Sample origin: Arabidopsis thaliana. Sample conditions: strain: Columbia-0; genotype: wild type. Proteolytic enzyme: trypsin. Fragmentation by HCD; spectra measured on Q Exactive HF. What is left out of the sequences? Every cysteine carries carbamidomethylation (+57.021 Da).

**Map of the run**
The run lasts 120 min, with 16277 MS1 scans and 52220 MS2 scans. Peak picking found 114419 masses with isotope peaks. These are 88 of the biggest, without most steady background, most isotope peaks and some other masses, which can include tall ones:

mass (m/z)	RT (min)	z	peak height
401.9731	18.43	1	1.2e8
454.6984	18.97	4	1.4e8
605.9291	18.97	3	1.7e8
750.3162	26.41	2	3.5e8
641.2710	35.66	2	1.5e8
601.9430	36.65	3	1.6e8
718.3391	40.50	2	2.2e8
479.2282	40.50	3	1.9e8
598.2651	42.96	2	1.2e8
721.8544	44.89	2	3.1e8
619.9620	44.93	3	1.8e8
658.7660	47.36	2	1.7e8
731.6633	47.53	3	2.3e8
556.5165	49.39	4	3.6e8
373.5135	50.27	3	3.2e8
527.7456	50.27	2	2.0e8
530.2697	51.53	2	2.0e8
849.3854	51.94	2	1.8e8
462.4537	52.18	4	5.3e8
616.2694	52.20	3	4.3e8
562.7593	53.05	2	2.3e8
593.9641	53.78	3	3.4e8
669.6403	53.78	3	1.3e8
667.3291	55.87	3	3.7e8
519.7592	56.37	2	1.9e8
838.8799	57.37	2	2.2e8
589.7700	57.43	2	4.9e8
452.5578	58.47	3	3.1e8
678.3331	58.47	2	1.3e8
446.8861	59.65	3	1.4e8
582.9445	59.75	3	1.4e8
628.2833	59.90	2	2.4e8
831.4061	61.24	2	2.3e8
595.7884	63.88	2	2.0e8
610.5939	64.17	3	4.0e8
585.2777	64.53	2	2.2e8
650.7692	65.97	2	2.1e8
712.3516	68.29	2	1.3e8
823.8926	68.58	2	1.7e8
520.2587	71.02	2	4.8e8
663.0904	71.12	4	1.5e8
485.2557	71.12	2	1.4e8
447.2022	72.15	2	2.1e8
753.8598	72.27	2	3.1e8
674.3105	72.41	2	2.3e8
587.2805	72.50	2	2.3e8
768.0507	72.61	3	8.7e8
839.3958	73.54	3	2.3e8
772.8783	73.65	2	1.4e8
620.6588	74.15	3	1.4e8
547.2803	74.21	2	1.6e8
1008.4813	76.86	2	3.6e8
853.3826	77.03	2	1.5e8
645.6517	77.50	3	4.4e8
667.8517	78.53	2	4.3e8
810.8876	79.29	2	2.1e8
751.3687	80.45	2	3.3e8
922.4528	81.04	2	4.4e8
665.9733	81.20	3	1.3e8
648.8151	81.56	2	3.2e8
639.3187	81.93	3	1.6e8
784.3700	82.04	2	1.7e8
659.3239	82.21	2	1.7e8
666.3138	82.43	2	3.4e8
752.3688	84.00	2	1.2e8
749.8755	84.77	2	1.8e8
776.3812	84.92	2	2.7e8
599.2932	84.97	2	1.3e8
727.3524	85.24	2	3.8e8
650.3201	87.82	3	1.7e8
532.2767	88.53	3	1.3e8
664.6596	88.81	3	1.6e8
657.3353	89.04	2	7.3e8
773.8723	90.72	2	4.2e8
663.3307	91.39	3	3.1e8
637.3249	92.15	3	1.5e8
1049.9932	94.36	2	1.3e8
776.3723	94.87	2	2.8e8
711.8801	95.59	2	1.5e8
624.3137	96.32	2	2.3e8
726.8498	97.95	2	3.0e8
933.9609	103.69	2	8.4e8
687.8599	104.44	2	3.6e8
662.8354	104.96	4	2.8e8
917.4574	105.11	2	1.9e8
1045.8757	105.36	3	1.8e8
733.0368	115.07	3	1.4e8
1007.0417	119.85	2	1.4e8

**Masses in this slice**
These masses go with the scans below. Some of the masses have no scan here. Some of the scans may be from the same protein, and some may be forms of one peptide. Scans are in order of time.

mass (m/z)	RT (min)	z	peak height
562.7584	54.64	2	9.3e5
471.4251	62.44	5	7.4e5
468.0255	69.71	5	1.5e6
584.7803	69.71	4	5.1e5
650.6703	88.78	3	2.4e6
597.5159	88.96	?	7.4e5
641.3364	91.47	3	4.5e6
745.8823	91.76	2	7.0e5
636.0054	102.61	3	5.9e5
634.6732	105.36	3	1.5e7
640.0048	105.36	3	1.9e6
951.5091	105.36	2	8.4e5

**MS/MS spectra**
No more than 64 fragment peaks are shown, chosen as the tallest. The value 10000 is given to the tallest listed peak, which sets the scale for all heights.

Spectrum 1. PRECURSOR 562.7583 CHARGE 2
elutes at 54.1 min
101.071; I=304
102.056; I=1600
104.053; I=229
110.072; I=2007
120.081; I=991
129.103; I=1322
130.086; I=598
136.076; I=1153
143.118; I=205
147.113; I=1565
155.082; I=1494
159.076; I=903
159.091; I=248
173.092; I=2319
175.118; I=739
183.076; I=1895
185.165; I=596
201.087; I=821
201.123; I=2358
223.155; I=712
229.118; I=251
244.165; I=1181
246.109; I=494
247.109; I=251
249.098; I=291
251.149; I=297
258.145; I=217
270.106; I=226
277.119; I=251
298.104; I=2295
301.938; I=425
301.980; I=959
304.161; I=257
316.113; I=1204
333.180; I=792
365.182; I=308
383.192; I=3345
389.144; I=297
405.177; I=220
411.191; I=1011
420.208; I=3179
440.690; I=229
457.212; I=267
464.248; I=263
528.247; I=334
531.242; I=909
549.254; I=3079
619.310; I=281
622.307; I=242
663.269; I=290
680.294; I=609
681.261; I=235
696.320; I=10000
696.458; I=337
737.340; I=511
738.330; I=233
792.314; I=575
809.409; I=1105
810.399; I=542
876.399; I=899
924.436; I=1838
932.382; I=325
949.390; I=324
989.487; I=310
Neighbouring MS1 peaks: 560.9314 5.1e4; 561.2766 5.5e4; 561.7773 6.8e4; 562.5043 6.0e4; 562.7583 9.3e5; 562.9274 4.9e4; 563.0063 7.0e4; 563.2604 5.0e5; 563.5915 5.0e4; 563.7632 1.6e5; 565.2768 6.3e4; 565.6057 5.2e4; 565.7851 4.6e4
ID: EADIFESGEK
How sure: 99%
From: Glycerol kinase (GLPK, Q9M8L4)
What each peak is:
- y1, 147.11
- y3, 333.18
- y4, 420.21
- y5, 549.25
- y6, 696.32
- y7, 809.41
- y8, 924.44
- b2, 201.09
- b3, 316.11
- y1-H2O, 129.10
- y1-NH3, 130.09
- y2-H2O, 258.15
- y5-H2O, 531.24
- b2-H2O, 183.08
- b3-H2O, 298.10
- b4-H2O, 411.19
- a1, 102.06
- a2, 173.09
- internal DI-CO, 201.12
- internal DI, 229.12
- internal FE, 277.12
- immonium F, 120.08

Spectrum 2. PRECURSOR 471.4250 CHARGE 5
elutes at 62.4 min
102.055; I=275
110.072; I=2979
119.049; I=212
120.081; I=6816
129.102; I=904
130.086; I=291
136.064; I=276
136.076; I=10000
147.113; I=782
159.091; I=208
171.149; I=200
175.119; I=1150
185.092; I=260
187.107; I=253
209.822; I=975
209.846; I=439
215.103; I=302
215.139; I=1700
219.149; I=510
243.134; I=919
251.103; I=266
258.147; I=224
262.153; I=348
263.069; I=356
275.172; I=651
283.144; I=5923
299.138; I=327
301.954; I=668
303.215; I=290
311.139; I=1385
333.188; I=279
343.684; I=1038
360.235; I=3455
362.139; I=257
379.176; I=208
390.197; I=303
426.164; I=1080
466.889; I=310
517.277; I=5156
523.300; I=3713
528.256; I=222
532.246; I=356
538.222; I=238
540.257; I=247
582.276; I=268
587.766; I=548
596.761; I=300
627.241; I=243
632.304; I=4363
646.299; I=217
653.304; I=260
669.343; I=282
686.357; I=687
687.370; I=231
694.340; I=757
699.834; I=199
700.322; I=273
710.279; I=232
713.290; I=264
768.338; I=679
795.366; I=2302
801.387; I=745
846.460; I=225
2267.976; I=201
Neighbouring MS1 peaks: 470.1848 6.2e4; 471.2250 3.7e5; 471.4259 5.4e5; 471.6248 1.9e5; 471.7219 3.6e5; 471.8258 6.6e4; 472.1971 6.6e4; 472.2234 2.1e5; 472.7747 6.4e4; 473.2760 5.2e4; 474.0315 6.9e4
ID: IETGHSDTIHDVVM[Oxidation]DYYGKR with an M+1 precursor
How sure: 90%
From: Protein transport protein SEC13 homolog A (SEC13A, Q9SRI1)
What each peak is:
- y1, 175.12
- y2, 303.22
- y3, 360.24
- y4, 523.30
- y4²⁺, 262.15
- y5, 686.36
- y5²⁺, 343.68
- y6, 801.39
- y11²⁺, 699.83
- y11³⁺, 466.89
- b2, 243.13
- b12²⁺, 653.30
- y5-NH3, 669.34
- a2, 215.14
- internal DV-CO, 187.11
- internal DV, 215.10
- internal M[Oxidation]D, 263.07
- internal VM[Oxidation]D, 362.14
- immonium E, 102.06
- immonium H, 110.07
- immonium Y, 136.08

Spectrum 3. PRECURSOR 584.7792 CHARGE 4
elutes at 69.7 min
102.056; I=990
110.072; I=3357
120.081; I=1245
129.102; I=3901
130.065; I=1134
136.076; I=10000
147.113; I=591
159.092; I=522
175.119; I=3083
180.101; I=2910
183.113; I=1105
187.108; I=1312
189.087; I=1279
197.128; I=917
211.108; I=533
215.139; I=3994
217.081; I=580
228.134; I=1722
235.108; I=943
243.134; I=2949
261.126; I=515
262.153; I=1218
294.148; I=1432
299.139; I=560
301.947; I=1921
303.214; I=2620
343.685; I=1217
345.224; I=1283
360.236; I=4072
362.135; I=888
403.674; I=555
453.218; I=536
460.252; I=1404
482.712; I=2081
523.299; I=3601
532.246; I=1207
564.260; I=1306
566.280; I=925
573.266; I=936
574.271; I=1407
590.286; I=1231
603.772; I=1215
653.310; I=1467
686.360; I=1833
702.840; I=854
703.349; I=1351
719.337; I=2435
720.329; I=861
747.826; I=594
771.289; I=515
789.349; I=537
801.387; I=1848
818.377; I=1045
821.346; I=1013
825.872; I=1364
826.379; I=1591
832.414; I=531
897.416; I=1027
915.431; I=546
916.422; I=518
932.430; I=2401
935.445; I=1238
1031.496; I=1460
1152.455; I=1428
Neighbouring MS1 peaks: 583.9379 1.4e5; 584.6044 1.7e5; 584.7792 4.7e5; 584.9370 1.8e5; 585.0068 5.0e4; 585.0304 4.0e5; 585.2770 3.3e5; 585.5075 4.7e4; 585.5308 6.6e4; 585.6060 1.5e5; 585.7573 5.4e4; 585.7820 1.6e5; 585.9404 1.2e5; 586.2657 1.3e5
ID: IETGHSDTIHDVVMDYYGKR
How sure: 99%
From: Protein transport protein SEC13 homolog A (SEC13A, Q9SRI1)
What each peak is:
- y1, 175.12
- y2, 303.21
- y3, 360.24
- y4, 523.30
- y4²⁺, 262.15
- y5, 686.36
- y5²⁺, 343.69
- y6, 801.39
- y7, 932.43
- y8, 1031.50
- b2, 243.13
- b11²⁺, 603.77
- b12²⁺, 653.31
- b13²⁺, 702.84
- b15²⁺, 825.87
- a2, 215.14
- internal DT-CO, 189.09
- internal DT, 217.08
- immonium E, 102.06
- immonium H, 110.07
- immonium Y, 136.08
- b15²⁺ M+1, 826.38

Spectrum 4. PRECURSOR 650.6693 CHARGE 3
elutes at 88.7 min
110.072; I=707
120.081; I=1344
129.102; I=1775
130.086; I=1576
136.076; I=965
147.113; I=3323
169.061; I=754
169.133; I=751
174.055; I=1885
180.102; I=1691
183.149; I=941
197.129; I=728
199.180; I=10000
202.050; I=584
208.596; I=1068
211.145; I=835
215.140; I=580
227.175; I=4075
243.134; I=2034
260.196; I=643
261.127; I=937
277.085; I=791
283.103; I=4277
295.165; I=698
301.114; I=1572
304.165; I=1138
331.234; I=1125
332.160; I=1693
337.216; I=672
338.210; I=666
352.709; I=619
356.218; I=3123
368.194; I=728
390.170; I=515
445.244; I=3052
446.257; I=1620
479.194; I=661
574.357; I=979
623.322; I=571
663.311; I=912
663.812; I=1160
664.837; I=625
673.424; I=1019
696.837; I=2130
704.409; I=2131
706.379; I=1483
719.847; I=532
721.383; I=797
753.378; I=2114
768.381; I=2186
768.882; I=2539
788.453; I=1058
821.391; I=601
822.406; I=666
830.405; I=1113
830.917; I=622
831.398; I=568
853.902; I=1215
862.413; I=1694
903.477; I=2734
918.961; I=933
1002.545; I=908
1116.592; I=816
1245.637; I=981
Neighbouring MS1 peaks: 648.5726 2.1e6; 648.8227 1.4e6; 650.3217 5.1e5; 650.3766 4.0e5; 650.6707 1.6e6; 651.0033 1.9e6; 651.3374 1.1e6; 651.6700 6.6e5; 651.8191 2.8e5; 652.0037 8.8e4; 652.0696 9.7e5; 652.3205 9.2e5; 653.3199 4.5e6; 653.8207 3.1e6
ID: LLW[Dioxidation]LM[Oxidation]ENVDDVKDAIK
How sure: 90%
From: Glycerol kinase (GLPK, Q9M8L4)
What each peak is:
- y1, 147.11
- y2, 260.20
- y3, 331.23
- y4, 446.26
- y5, 574.36
- y6, 673.42
- y6²⁺, 337.22
- y7, 788.45
- y8, 903.48
- y9, 1002.55
- y10, 1116.59
- y11, 1245.64
- y11²⁺, 623.32
- y12²⁺, 696.84
- y13²⁺, 753.38
- y14²⁺, 862.41
- y15²⁺, 918.96
- b2, 227.18
- b3, 445.24
- y1-H2O, 129.10
- y1-NH3, 130.09
- y12-CH4SO²⁺, 664.84
- y13-CH4SO²⁺, 721.38
- y14-NH3²⁺, 853.90
- a2, 199.18
- internal LM[Oxidation], 261.13
- internal M[Oxidation]E, 277.09
- internal LW[Dioxidation]-CO, 304.17
- internal LW[Dioxidation], 332.16
- internal LM[Oxidation]E, 390.17
- internal W[Dioxidation]LM[Oxidation], 479.19

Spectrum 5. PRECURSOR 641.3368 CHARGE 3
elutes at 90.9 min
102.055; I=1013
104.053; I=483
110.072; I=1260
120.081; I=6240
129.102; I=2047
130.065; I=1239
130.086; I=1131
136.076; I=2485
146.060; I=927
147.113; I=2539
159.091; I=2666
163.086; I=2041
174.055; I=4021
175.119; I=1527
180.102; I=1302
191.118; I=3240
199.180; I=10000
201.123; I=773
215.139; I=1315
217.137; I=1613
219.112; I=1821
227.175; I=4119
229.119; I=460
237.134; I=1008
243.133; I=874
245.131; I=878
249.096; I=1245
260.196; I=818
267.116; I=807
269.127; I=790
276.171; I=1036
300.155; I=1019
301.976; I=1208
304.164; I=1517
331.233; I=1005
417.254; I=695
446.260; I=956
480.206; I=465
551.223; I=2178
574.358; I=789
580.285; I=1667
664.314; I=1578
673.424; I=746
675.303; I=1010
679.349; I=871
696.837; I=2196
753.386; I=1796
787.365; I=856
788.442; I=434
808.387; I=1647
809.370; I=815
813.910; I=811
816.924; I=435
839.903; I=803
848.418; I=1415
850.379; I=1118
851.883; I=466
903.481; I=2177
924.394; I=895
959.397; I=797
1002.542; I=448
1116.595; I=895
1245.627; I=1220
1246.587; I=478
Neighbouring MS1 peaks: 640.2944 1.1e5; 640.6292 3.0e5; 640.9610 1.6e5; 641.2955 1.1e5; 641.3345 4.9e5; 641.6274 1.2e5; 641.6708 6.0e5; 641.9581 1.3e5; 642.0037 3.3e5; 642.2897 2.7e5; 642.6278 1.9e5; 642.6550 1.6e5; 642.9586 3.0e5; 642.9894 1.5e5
Against scan 4, the neutral mass is about 28.00 Da lighter. Recurring here: scan 4's y6, y7, y8, y9, y10, y11, y12²⁺ and y13²⁺. Shifted by that mass, divided by the ion's charge: scan 4's b3 to 417.25, y14²⁺ to 848.42.
ID: LLW[Trp->Kynurenin]LM[Oxidation]ENVDDVKDAIK
How sure: 90%
From: Glycerol kinase (GLPK, Q9M8L4)
What each peak is:
- y1, 147.11
- y2, 260.20
- y3, 331.23
- y4, 446.26
- y5, 574.36
- y6, 673.42
- y7, 788.44
- y8, 903.48
- y9, 1002.54
- y10, 1116.60
- y11, 1245.63
- y12²⁺, 696.84
- y13²⁺, 753.39
- y14²⁺, 848.42
- b2, 227.18
- b3, 417.25
- y1-H2O, 129.10
- y1-NH3, 130.09
- y14-NH3²⁺, 839.90
- a2, 199.18
- internal DAI, 300.16
- immonium E, 102.06
- immonium M, 104.05
- immonium W, 159.09

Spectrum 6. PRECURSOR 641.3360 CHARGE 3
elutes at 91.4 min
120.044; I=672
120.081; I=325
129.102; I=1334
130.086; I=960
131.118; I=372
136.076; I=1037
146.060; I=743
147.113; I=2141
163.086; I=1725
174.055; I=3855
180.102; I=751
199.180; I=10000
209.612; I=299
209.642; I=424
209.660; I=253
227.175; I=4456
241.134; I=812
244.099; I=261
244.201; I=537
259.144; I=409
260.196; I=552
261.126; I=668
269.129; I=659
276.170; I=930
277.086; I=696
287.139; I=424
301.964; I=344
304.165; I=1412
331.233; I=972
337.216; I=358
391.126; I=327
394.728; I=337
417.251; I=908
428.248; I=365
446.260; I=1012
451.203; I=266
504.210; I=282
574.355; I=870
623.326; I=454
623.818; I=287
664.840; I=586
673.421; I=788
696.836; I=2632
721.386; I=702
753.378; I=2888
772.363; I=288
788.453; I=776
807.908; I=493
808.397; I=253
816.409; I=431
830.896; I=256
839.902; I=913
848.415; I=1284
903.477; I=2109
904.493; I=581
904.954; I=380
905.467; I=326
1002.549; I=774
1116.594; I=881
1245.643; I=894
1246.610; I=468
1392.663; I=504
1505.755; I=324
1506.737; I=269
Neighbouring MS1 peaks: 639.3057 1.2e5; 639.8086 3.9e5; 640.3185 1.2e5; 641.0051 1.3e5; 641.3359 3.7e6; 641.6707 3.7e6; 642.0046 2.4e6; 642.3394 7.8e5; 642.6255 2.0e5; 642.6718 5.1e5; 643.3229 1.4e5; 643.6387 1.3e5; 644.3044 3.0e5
Same precursor as scan 5. Recurring here: that scan's y7, y8, y9, y10, y11, y12²⁺, y13²⁺ and y14²⁺.
ID: LLW[Trp->Kynurenin]LM[Oxidation]ENVDDVKDAIK
How sure: 90%
From: Glycerol kinase (GLPK, Q9M8L4)
What each peak is:
- y1, 147.11
- y2, 260.20
- y3, 331.23
- y4, 446.26
- y5, 574.36
- y6, 673.42
- y6²⁺, 337.22
- y7, 788.45
- y7²⁺, 394.73
- y8, 903.48
- y9, 1002.55
- y10, 1116.59
- y11, 1245.64
- y11²⁺, 623.33
- y12, 1392.66
- y12²⁺, 696.84
- y13, 1505.76
- y13²⁺, 753.38
- y14²⁺, 848.42
- y15²⁺, 904.95
- b2, 227.18
- b3, 417.25
- y1-H2O, 129.10
- y1-NH3, 130.09
- y4-H2O, 428.25
- y12-CH4SO²⁺, 664.84
- y14-NH3²⁺, 839.90
- a2, 199.18
- internal LM[Oxidation], 261.13
- internal LW[Trp->Kynurenin]-CO, 276.17
- internal M[Oxidation]E, 277.09
- internal LW[Trp->Kynurenin], 304.17
- internal M[Oxidation]EN, 391.13
- internal W[Trp->Kynurenin]LM[Oxidation], 451.20
- internal LM[Oxidation]EN, 504.21

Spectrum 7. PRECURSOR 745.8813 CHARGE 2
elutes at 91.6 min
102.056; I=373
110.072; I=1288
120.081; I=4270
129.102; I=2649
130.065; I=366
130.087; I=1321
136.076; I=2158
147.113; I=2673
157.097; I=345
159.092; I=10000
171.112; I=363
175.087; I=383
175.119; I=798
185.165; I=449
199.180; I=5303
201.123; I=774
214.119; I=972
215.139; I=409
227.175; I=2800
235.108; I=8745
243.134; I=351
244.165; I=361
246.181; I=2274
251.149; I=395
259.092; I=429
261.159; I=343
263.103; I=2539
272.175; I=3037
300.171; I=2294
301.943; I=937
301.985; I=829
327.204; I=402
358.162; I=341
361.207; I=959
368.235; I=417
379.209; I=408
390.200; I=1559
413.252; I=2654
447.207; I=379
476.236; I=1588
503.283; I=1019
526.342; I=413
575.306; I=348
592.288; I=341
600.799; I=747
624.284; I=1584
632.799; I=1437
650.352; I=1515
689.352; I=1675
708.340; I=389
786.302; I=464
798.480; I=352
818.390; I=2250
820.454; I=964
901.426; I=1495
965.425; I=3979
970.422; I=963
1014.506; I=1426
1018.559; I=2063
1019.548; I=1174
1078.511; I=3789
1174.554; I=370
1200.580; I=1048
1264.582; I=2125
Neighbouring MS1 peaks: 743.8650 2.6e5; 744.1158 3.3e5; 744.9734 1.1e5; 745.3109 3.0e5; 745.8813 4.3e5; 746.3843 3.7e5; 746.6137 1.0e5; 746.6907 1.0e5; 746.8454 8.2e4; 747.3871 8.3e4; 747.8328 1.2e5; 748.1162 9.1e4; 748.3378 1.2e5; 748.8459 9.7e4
Against scan 6, the neutral mass is about 431.24 Da lighter. Recurring here: that scan's b2 and y1. Shifted by that mass, divided by the ion's charge: scan 6's y14²⁺ to 632.80 (y10²⁺ here).
ID: LLWLM[Oxidation]ENVDDVK
How sure: 99%
From: Glycerol kinase (GLPK, Q9M8L4)
What each peak is:
- y1, 147.11
- y2, 246.18
- y3, 361.21
- y4, 476.24
- y5, 575.31
- y6, 689.35
- y7, 818.39
- y8, 965.43
- y9, 1078.51
- y10, 1264.58
- y10²⁺, 632.80
- b2, 227.18
- b3, 413.25
- b4, 526.34
- y1-H2O, 129.10
- y1-NH3, 130.09
- y8-CH4SO, 901.43
- y9-CH4SO, 1014.51
- y10-CH4SO²⁺, 600.80
- y10-NH3²⁺, 624.28
- a2, 199.18
- internal NV, 214.12
- internal LW-CO, 272.18
- internal LW, 300.17
- internal WLM[Oxidation], 447.21
- immonium E, 102.06
- immonium W, 159.09

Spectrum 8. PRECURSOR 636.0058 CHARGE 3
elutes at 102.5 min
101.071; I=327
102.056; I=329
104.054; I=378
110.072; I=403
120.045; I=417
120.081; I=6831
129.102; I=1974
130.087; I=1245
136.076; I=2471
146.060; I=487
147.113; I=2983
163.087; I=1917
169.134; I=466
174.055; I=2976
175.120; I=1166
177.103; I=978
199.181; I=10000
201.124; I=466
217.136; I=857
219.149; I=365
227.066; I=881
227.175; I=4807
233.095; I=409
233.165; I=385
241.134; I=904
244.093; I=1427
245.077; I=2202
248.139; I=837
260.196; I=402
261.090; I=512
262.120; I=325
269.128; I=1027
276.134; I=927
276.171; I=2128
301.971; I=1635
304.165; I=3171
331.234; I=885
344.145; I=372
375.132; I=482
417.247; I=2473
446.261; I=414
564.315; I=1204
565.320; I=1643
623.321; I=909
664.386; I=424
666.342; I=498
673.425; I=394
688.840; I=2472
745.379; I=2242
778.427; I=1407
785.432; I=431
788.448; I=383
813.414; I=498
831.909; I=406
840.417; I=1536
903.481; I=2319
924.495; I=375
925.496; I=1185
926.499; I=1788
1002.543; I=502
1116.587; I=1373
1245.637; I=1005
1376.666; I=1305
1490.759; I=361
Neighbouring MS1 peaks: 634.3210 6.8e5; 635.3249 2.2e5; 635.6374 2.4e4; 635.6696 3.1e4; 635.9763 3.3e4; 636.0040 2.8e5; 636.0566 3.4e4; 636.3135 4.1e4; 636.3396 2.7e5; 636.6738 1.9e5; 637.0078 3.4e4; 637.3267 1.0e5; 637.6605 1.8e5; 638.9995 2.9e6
Compared with scan 6, this peptide measures about 15.99 Da lighter. The peaks in common include that scan's y4, y6, y7, y8, y9, y10, y11 and y11²⁺. Shifted by that mass, divided by the ion's charge: that scan's y12 to 1376.67, y12²⁺ to 688.84, y13²⁺ to 745.38, y14²⁺ to 840.42.
ID: LLW[Trp->Kynurenin]LMENVDDVKDAIK
How sure: 90%
From: Glycerol kinase (GLPK, Q9M8L4)
What each peak is:
- y1, 147.11
- y2, 260.20
- y3, 331.23
- y4, 446.26
- y6, 673.43
- y7, 788.45
- y8, 903.48
- y9, 1002.54
- y10, 1116.59
- y11, 1245.64
- y11²⁺, 623.32
- y12, 1376.67
- y12²⁺, 688.84
- y13²⁺, 745.38
- y14²⁺, 840.42
- b2, 227.18
- b3, 417.25
- y1-H2O, 129.10
- y1-NH3, 130.09
- y14-NH3²⁺, 831.91
- a2, 199.18
- internal ME-CO, 233.10
- internal EN, 244.09
- internal ME, 261.09
- internal LW[Trp->Kynurenin]-CO, 276.17
- internal LW[Trp->Kynurenin], 304.17
- internal MEN, 375.13
- immonium E, 102.06
- immonium M, 104.05

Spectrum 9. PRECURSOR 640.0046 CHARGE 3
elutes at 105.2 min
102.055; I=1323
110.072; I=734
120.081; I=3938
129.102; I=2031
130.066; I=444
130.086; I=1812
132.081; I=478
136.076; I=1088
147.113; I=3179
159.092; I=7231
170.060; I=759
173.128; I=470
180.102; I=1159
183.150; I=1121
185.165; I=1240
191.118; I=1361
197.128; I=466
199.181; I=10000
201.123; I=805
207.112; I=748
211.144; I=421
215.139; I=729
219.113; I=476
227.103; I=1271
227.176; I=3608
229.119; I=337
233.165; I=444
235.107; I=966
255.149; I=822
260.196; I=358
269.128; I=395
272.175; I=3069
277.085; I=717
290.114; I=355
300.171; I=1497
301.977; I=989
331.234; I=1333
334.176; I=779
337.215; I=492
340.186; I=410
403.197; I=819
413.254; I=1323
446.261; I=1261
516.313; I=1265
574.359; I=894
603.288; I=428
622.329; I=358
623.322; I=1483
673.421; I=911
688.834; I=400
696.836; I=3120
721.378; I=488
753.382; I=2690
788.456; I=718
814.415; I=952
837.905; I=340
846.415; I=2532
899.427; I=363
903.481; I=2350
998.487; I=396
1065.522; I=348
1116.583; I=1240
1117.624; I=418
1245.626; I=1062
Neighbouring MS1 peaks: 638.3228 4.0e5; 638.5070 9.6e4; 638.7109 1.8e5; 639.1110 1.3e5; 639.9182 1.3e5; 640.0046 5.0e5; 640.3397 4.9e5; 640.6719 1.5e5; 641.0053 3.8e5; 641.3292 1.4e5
Against scan 6, this peptide measures about 3.99 Da lighter. The peaks in common include scan 6's y6²⁺, y7, y8, y10, y11, y11²⁺, y12²⁺ and y13²⁺. Shifted by that mass, divided by the ion's charge: scan 6's b3 to 413.25, y14²⁺ to 846.42.
ID: LLWLM[Oxidation]ENVDDVKDAIK
How sure: 99%
From: Glycerol kinase (GLPK, Q9M8L4)
What each peak is:
- y1, 147.11
- y2, 260.20
- y3, 331.23
- y4, 446.26
- y5, 574.36
- y6, 673.42
- y6²⁺, 337.22
- y7, 788.46
- y8, 903.48
- y10, 1116.58
- y11, 1245.63
- y11²⁺, 623.32
- y12²⁺, 696.84
- y13²⁺, 753.38
- y14²⁺, 846.42
- b2, 227.18
- b3, 413.25
- y1-H2O, 129.10
- y1-NH3, 130.09
- y13-CH4SO²⁺, 721.38
- y14-CH4SO²⁺, 814.42
- y14-NH3²⁺, 837.91
- b7-NH3, 899.43
- b8-NH3, 998.49
- a2, 199.18
- internal LW-CO, 272.18
- internal M[Oxidation]E, 277.09
- internal LW, 300.17
- immonium E, 102.06
- immonium W, 159.09

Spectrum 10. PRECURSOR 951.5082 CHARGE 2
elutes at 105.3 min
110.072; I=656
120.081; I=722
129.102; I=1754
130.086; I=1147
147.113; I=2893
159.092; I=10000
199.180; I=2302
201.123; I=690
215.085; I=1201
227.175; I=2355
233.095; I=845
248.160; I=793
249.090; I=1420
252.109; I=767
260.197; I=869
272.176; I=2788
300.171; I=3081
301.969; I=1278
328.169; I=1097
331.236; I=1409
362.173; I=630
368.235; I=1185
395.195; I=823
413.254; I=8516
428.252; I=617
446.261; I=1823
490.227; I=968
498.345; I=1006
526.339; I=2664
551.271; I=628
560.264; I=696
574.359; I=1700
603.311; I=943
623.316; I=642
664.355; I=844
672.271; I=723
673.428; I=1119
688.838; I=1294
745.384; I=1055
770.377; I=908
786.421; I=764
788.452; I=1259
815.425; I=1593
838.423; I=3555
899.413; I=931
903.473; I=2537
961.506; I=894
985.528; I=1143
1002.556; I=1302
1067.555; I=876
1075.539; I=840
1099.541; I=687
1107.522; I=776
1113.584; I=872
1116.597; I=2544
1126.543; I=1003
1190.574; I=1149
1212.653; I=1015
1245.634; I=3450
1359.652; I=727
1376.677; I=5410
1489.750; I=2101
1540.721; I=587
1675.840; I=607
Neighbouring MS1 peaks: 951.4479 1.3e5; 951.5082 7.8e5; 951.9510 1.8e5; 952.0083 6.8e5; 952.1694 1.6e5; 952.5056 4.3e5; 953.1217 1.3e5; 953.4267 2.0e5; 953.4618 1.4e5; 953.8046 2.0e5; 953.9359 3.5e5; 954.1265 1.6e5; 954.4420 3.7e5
Against scan 8, this peptide measures about 3.99 Da lighter. Recurring here: scan 8's y8, y9, y10, y11, y11²⁺, y12, y12²⁺ and y13²⁺. Moved by the same mass, divided by the ion's charge: scan 8's b3 to 413.25, y14²⁺ to 838.42.
ID: LLWLMENVDDVKDAIK
How sure: 99%
From: Glycerol kinase (GLPK, Q9M8L4)
What each peak is:
- y1, 147.11
- y2, 260.20
- y3, 331.24
- y4, 446.26
- y5, 574.36
- y6, 673.43
- y7, 788.45
- y8, 903.47
- y9, 1002.56
- y10, 1116.60
- y11, 1245.63
- y11²⁺, 623.32
- y12, 1376.68
- y12²⁺, 688.84
- y13, 1489.75
- y13²⁺, 745.38
- y14, 1675.84
- y14²⁺, 838.42
- b2, 227.18
- b3, 413.25
- b4, 526.34
- b6, 786.42
- y1-H2O, 129.10
- y1-NH3, 130.09
- y4-H2O, 428.25
- y9-NH3, 985.53
- y12-NH3, 1359.65
- a2, 199.18
- a4, 498.35
- internal LW-CO, 272.18
- internal LW, 300.17
- immonium W, 159.09

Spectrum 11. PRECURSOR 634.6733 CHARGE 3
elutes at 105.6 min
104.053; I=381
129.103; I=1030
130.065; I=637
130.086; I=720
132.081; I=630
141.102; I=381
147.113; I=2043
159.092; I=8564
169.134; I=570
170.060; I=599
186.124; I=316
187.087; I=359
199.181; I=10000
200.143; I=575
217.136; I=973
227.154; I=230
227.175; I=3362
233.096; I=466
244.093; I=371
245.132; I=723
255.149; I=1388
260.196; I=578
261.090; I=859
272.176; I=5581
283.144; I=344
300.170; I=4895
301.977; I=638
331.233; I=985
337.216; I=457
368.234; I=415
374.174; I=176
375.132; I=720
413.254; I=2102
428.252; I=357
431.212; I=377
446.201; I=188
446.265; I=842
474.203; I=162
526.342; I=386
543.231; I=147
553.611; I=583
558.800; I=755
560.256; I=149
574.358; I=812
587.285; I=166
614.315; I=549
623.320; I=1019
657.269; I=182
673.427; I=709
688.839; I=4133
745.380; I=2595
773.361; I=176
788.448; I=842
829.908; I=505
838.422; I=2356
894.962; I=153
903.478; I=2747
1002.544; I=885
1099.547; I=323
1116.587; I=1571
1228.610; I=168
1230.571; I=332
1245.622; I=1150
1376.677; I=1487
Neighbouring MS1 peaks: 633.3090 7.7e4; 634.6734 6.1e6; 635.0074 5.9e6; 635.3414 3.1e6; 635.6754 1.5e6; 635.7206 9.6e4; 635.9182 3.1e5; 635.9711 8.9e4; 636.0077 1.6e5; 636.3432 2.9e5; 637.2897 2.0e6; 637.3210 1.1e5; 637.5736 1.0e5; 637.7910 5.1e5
Same neutral mass as scan 10, at another charge and at about the same time. Shared peaks include scan 10's y9, y10, y11, y11²⁺, y12, y12²⁺, y13²⁺ and y14²⁺.
ID: LLWLMENVDDVKDAIK
How sure: 99%
From: Glycerol kinase (GLPK, Q9M8L4)
What each peak is:
- y1, 147.11
- y2, 260.20
- y3, 331.23
- y4, 446.27
- y5, 574.36
- y6, 673.43
- y6²⁺, 337.22
- y7, 788.45
- y8, 903.48
- y9, 1002.54
- y10, 1116.59
- y10²⁺, 558.80
- y11, 1245.62
- y11²⁺, 623.32
- y12, 1376.68
- y12²⁺, 688.84
- y13²⁺, 745.38
- y14²⁺, 838.42
- y15²⁺, 894.96
- b2, 227.18
- b3, 413.25
- b4, 526.34
- y1-H2O, 129.10
- y1-NH3, 130.09
- y4-H2O, 428.25
- y10-NH3, 1099.55
- y11-NH3, 1228.61
- y11-H2O²⁺, 614.32
- y14-NH3²⁺, 829.91
- a2, 199.18
- internal LM-CO, 217.14
- internal ME-CO, 233.10
- internal EN, 244.09
- internal LM, 245.13
- internal ME, 261.09
- internal LW-CO, 272.18
- internal LW, 300.17
- internal LME, 374.17
- internal MEN, 375.13
- internal WLM, 431.21
- internal MENV, 474.20
- internal WLME, 560.26
- immonium M, 104.05
- immonium W, 159.09

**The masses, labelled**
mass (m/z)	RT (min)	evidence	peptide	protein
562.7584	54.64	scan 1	EADIFESGEK	GLPK
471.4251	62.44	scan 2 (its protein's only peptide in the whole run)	IETGHSDTIHDVVM[Oxidation]DYYGKR with an M+1 precursor	SEC13A (rests on one peptide)
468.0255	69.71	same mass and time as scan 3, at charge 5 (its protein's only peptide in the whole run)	IETGHSDTIHDVVMDYYGKR	SEC13A (rests on one peptide)
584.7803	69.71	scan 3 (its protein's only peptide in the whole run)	IETGHSDTIHDVVMDYYGKR	SEC13A (rests on one peptide)
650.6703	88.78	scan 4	LLW[Dioxidation]LM[Oxidation]ENVDDVKDAIK	GLPK
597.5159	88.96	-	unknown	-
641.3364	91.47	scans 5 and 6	LLW[Trp->Kynurenin]LM[Oxidation]ENVDDVKDAIK	GLPK
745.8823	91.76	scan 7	LLWLM[Oxidation]ENVDDVK	GLPK
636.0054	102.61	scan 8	LLW[Trp->Kynurenin]LMENVDDVKDAIK	GLPK
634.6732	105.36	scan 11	LLWLMENVDDVKDAIK	GLPK
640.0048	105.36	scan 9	LLWLM[Oxidation]ENVDDVKDAIK	GLPK
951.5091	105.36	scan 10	LLWLMENVDDVKDAIK	GLPK

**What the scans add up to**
- Scans 1, 4, 5, 6, 7, 8, 9, 10 and 11: 3 peptides of Glycerol kinase (GLPK, Q9M8L4). These scans cover residues 149-164 and 475-484 of its 522 residues.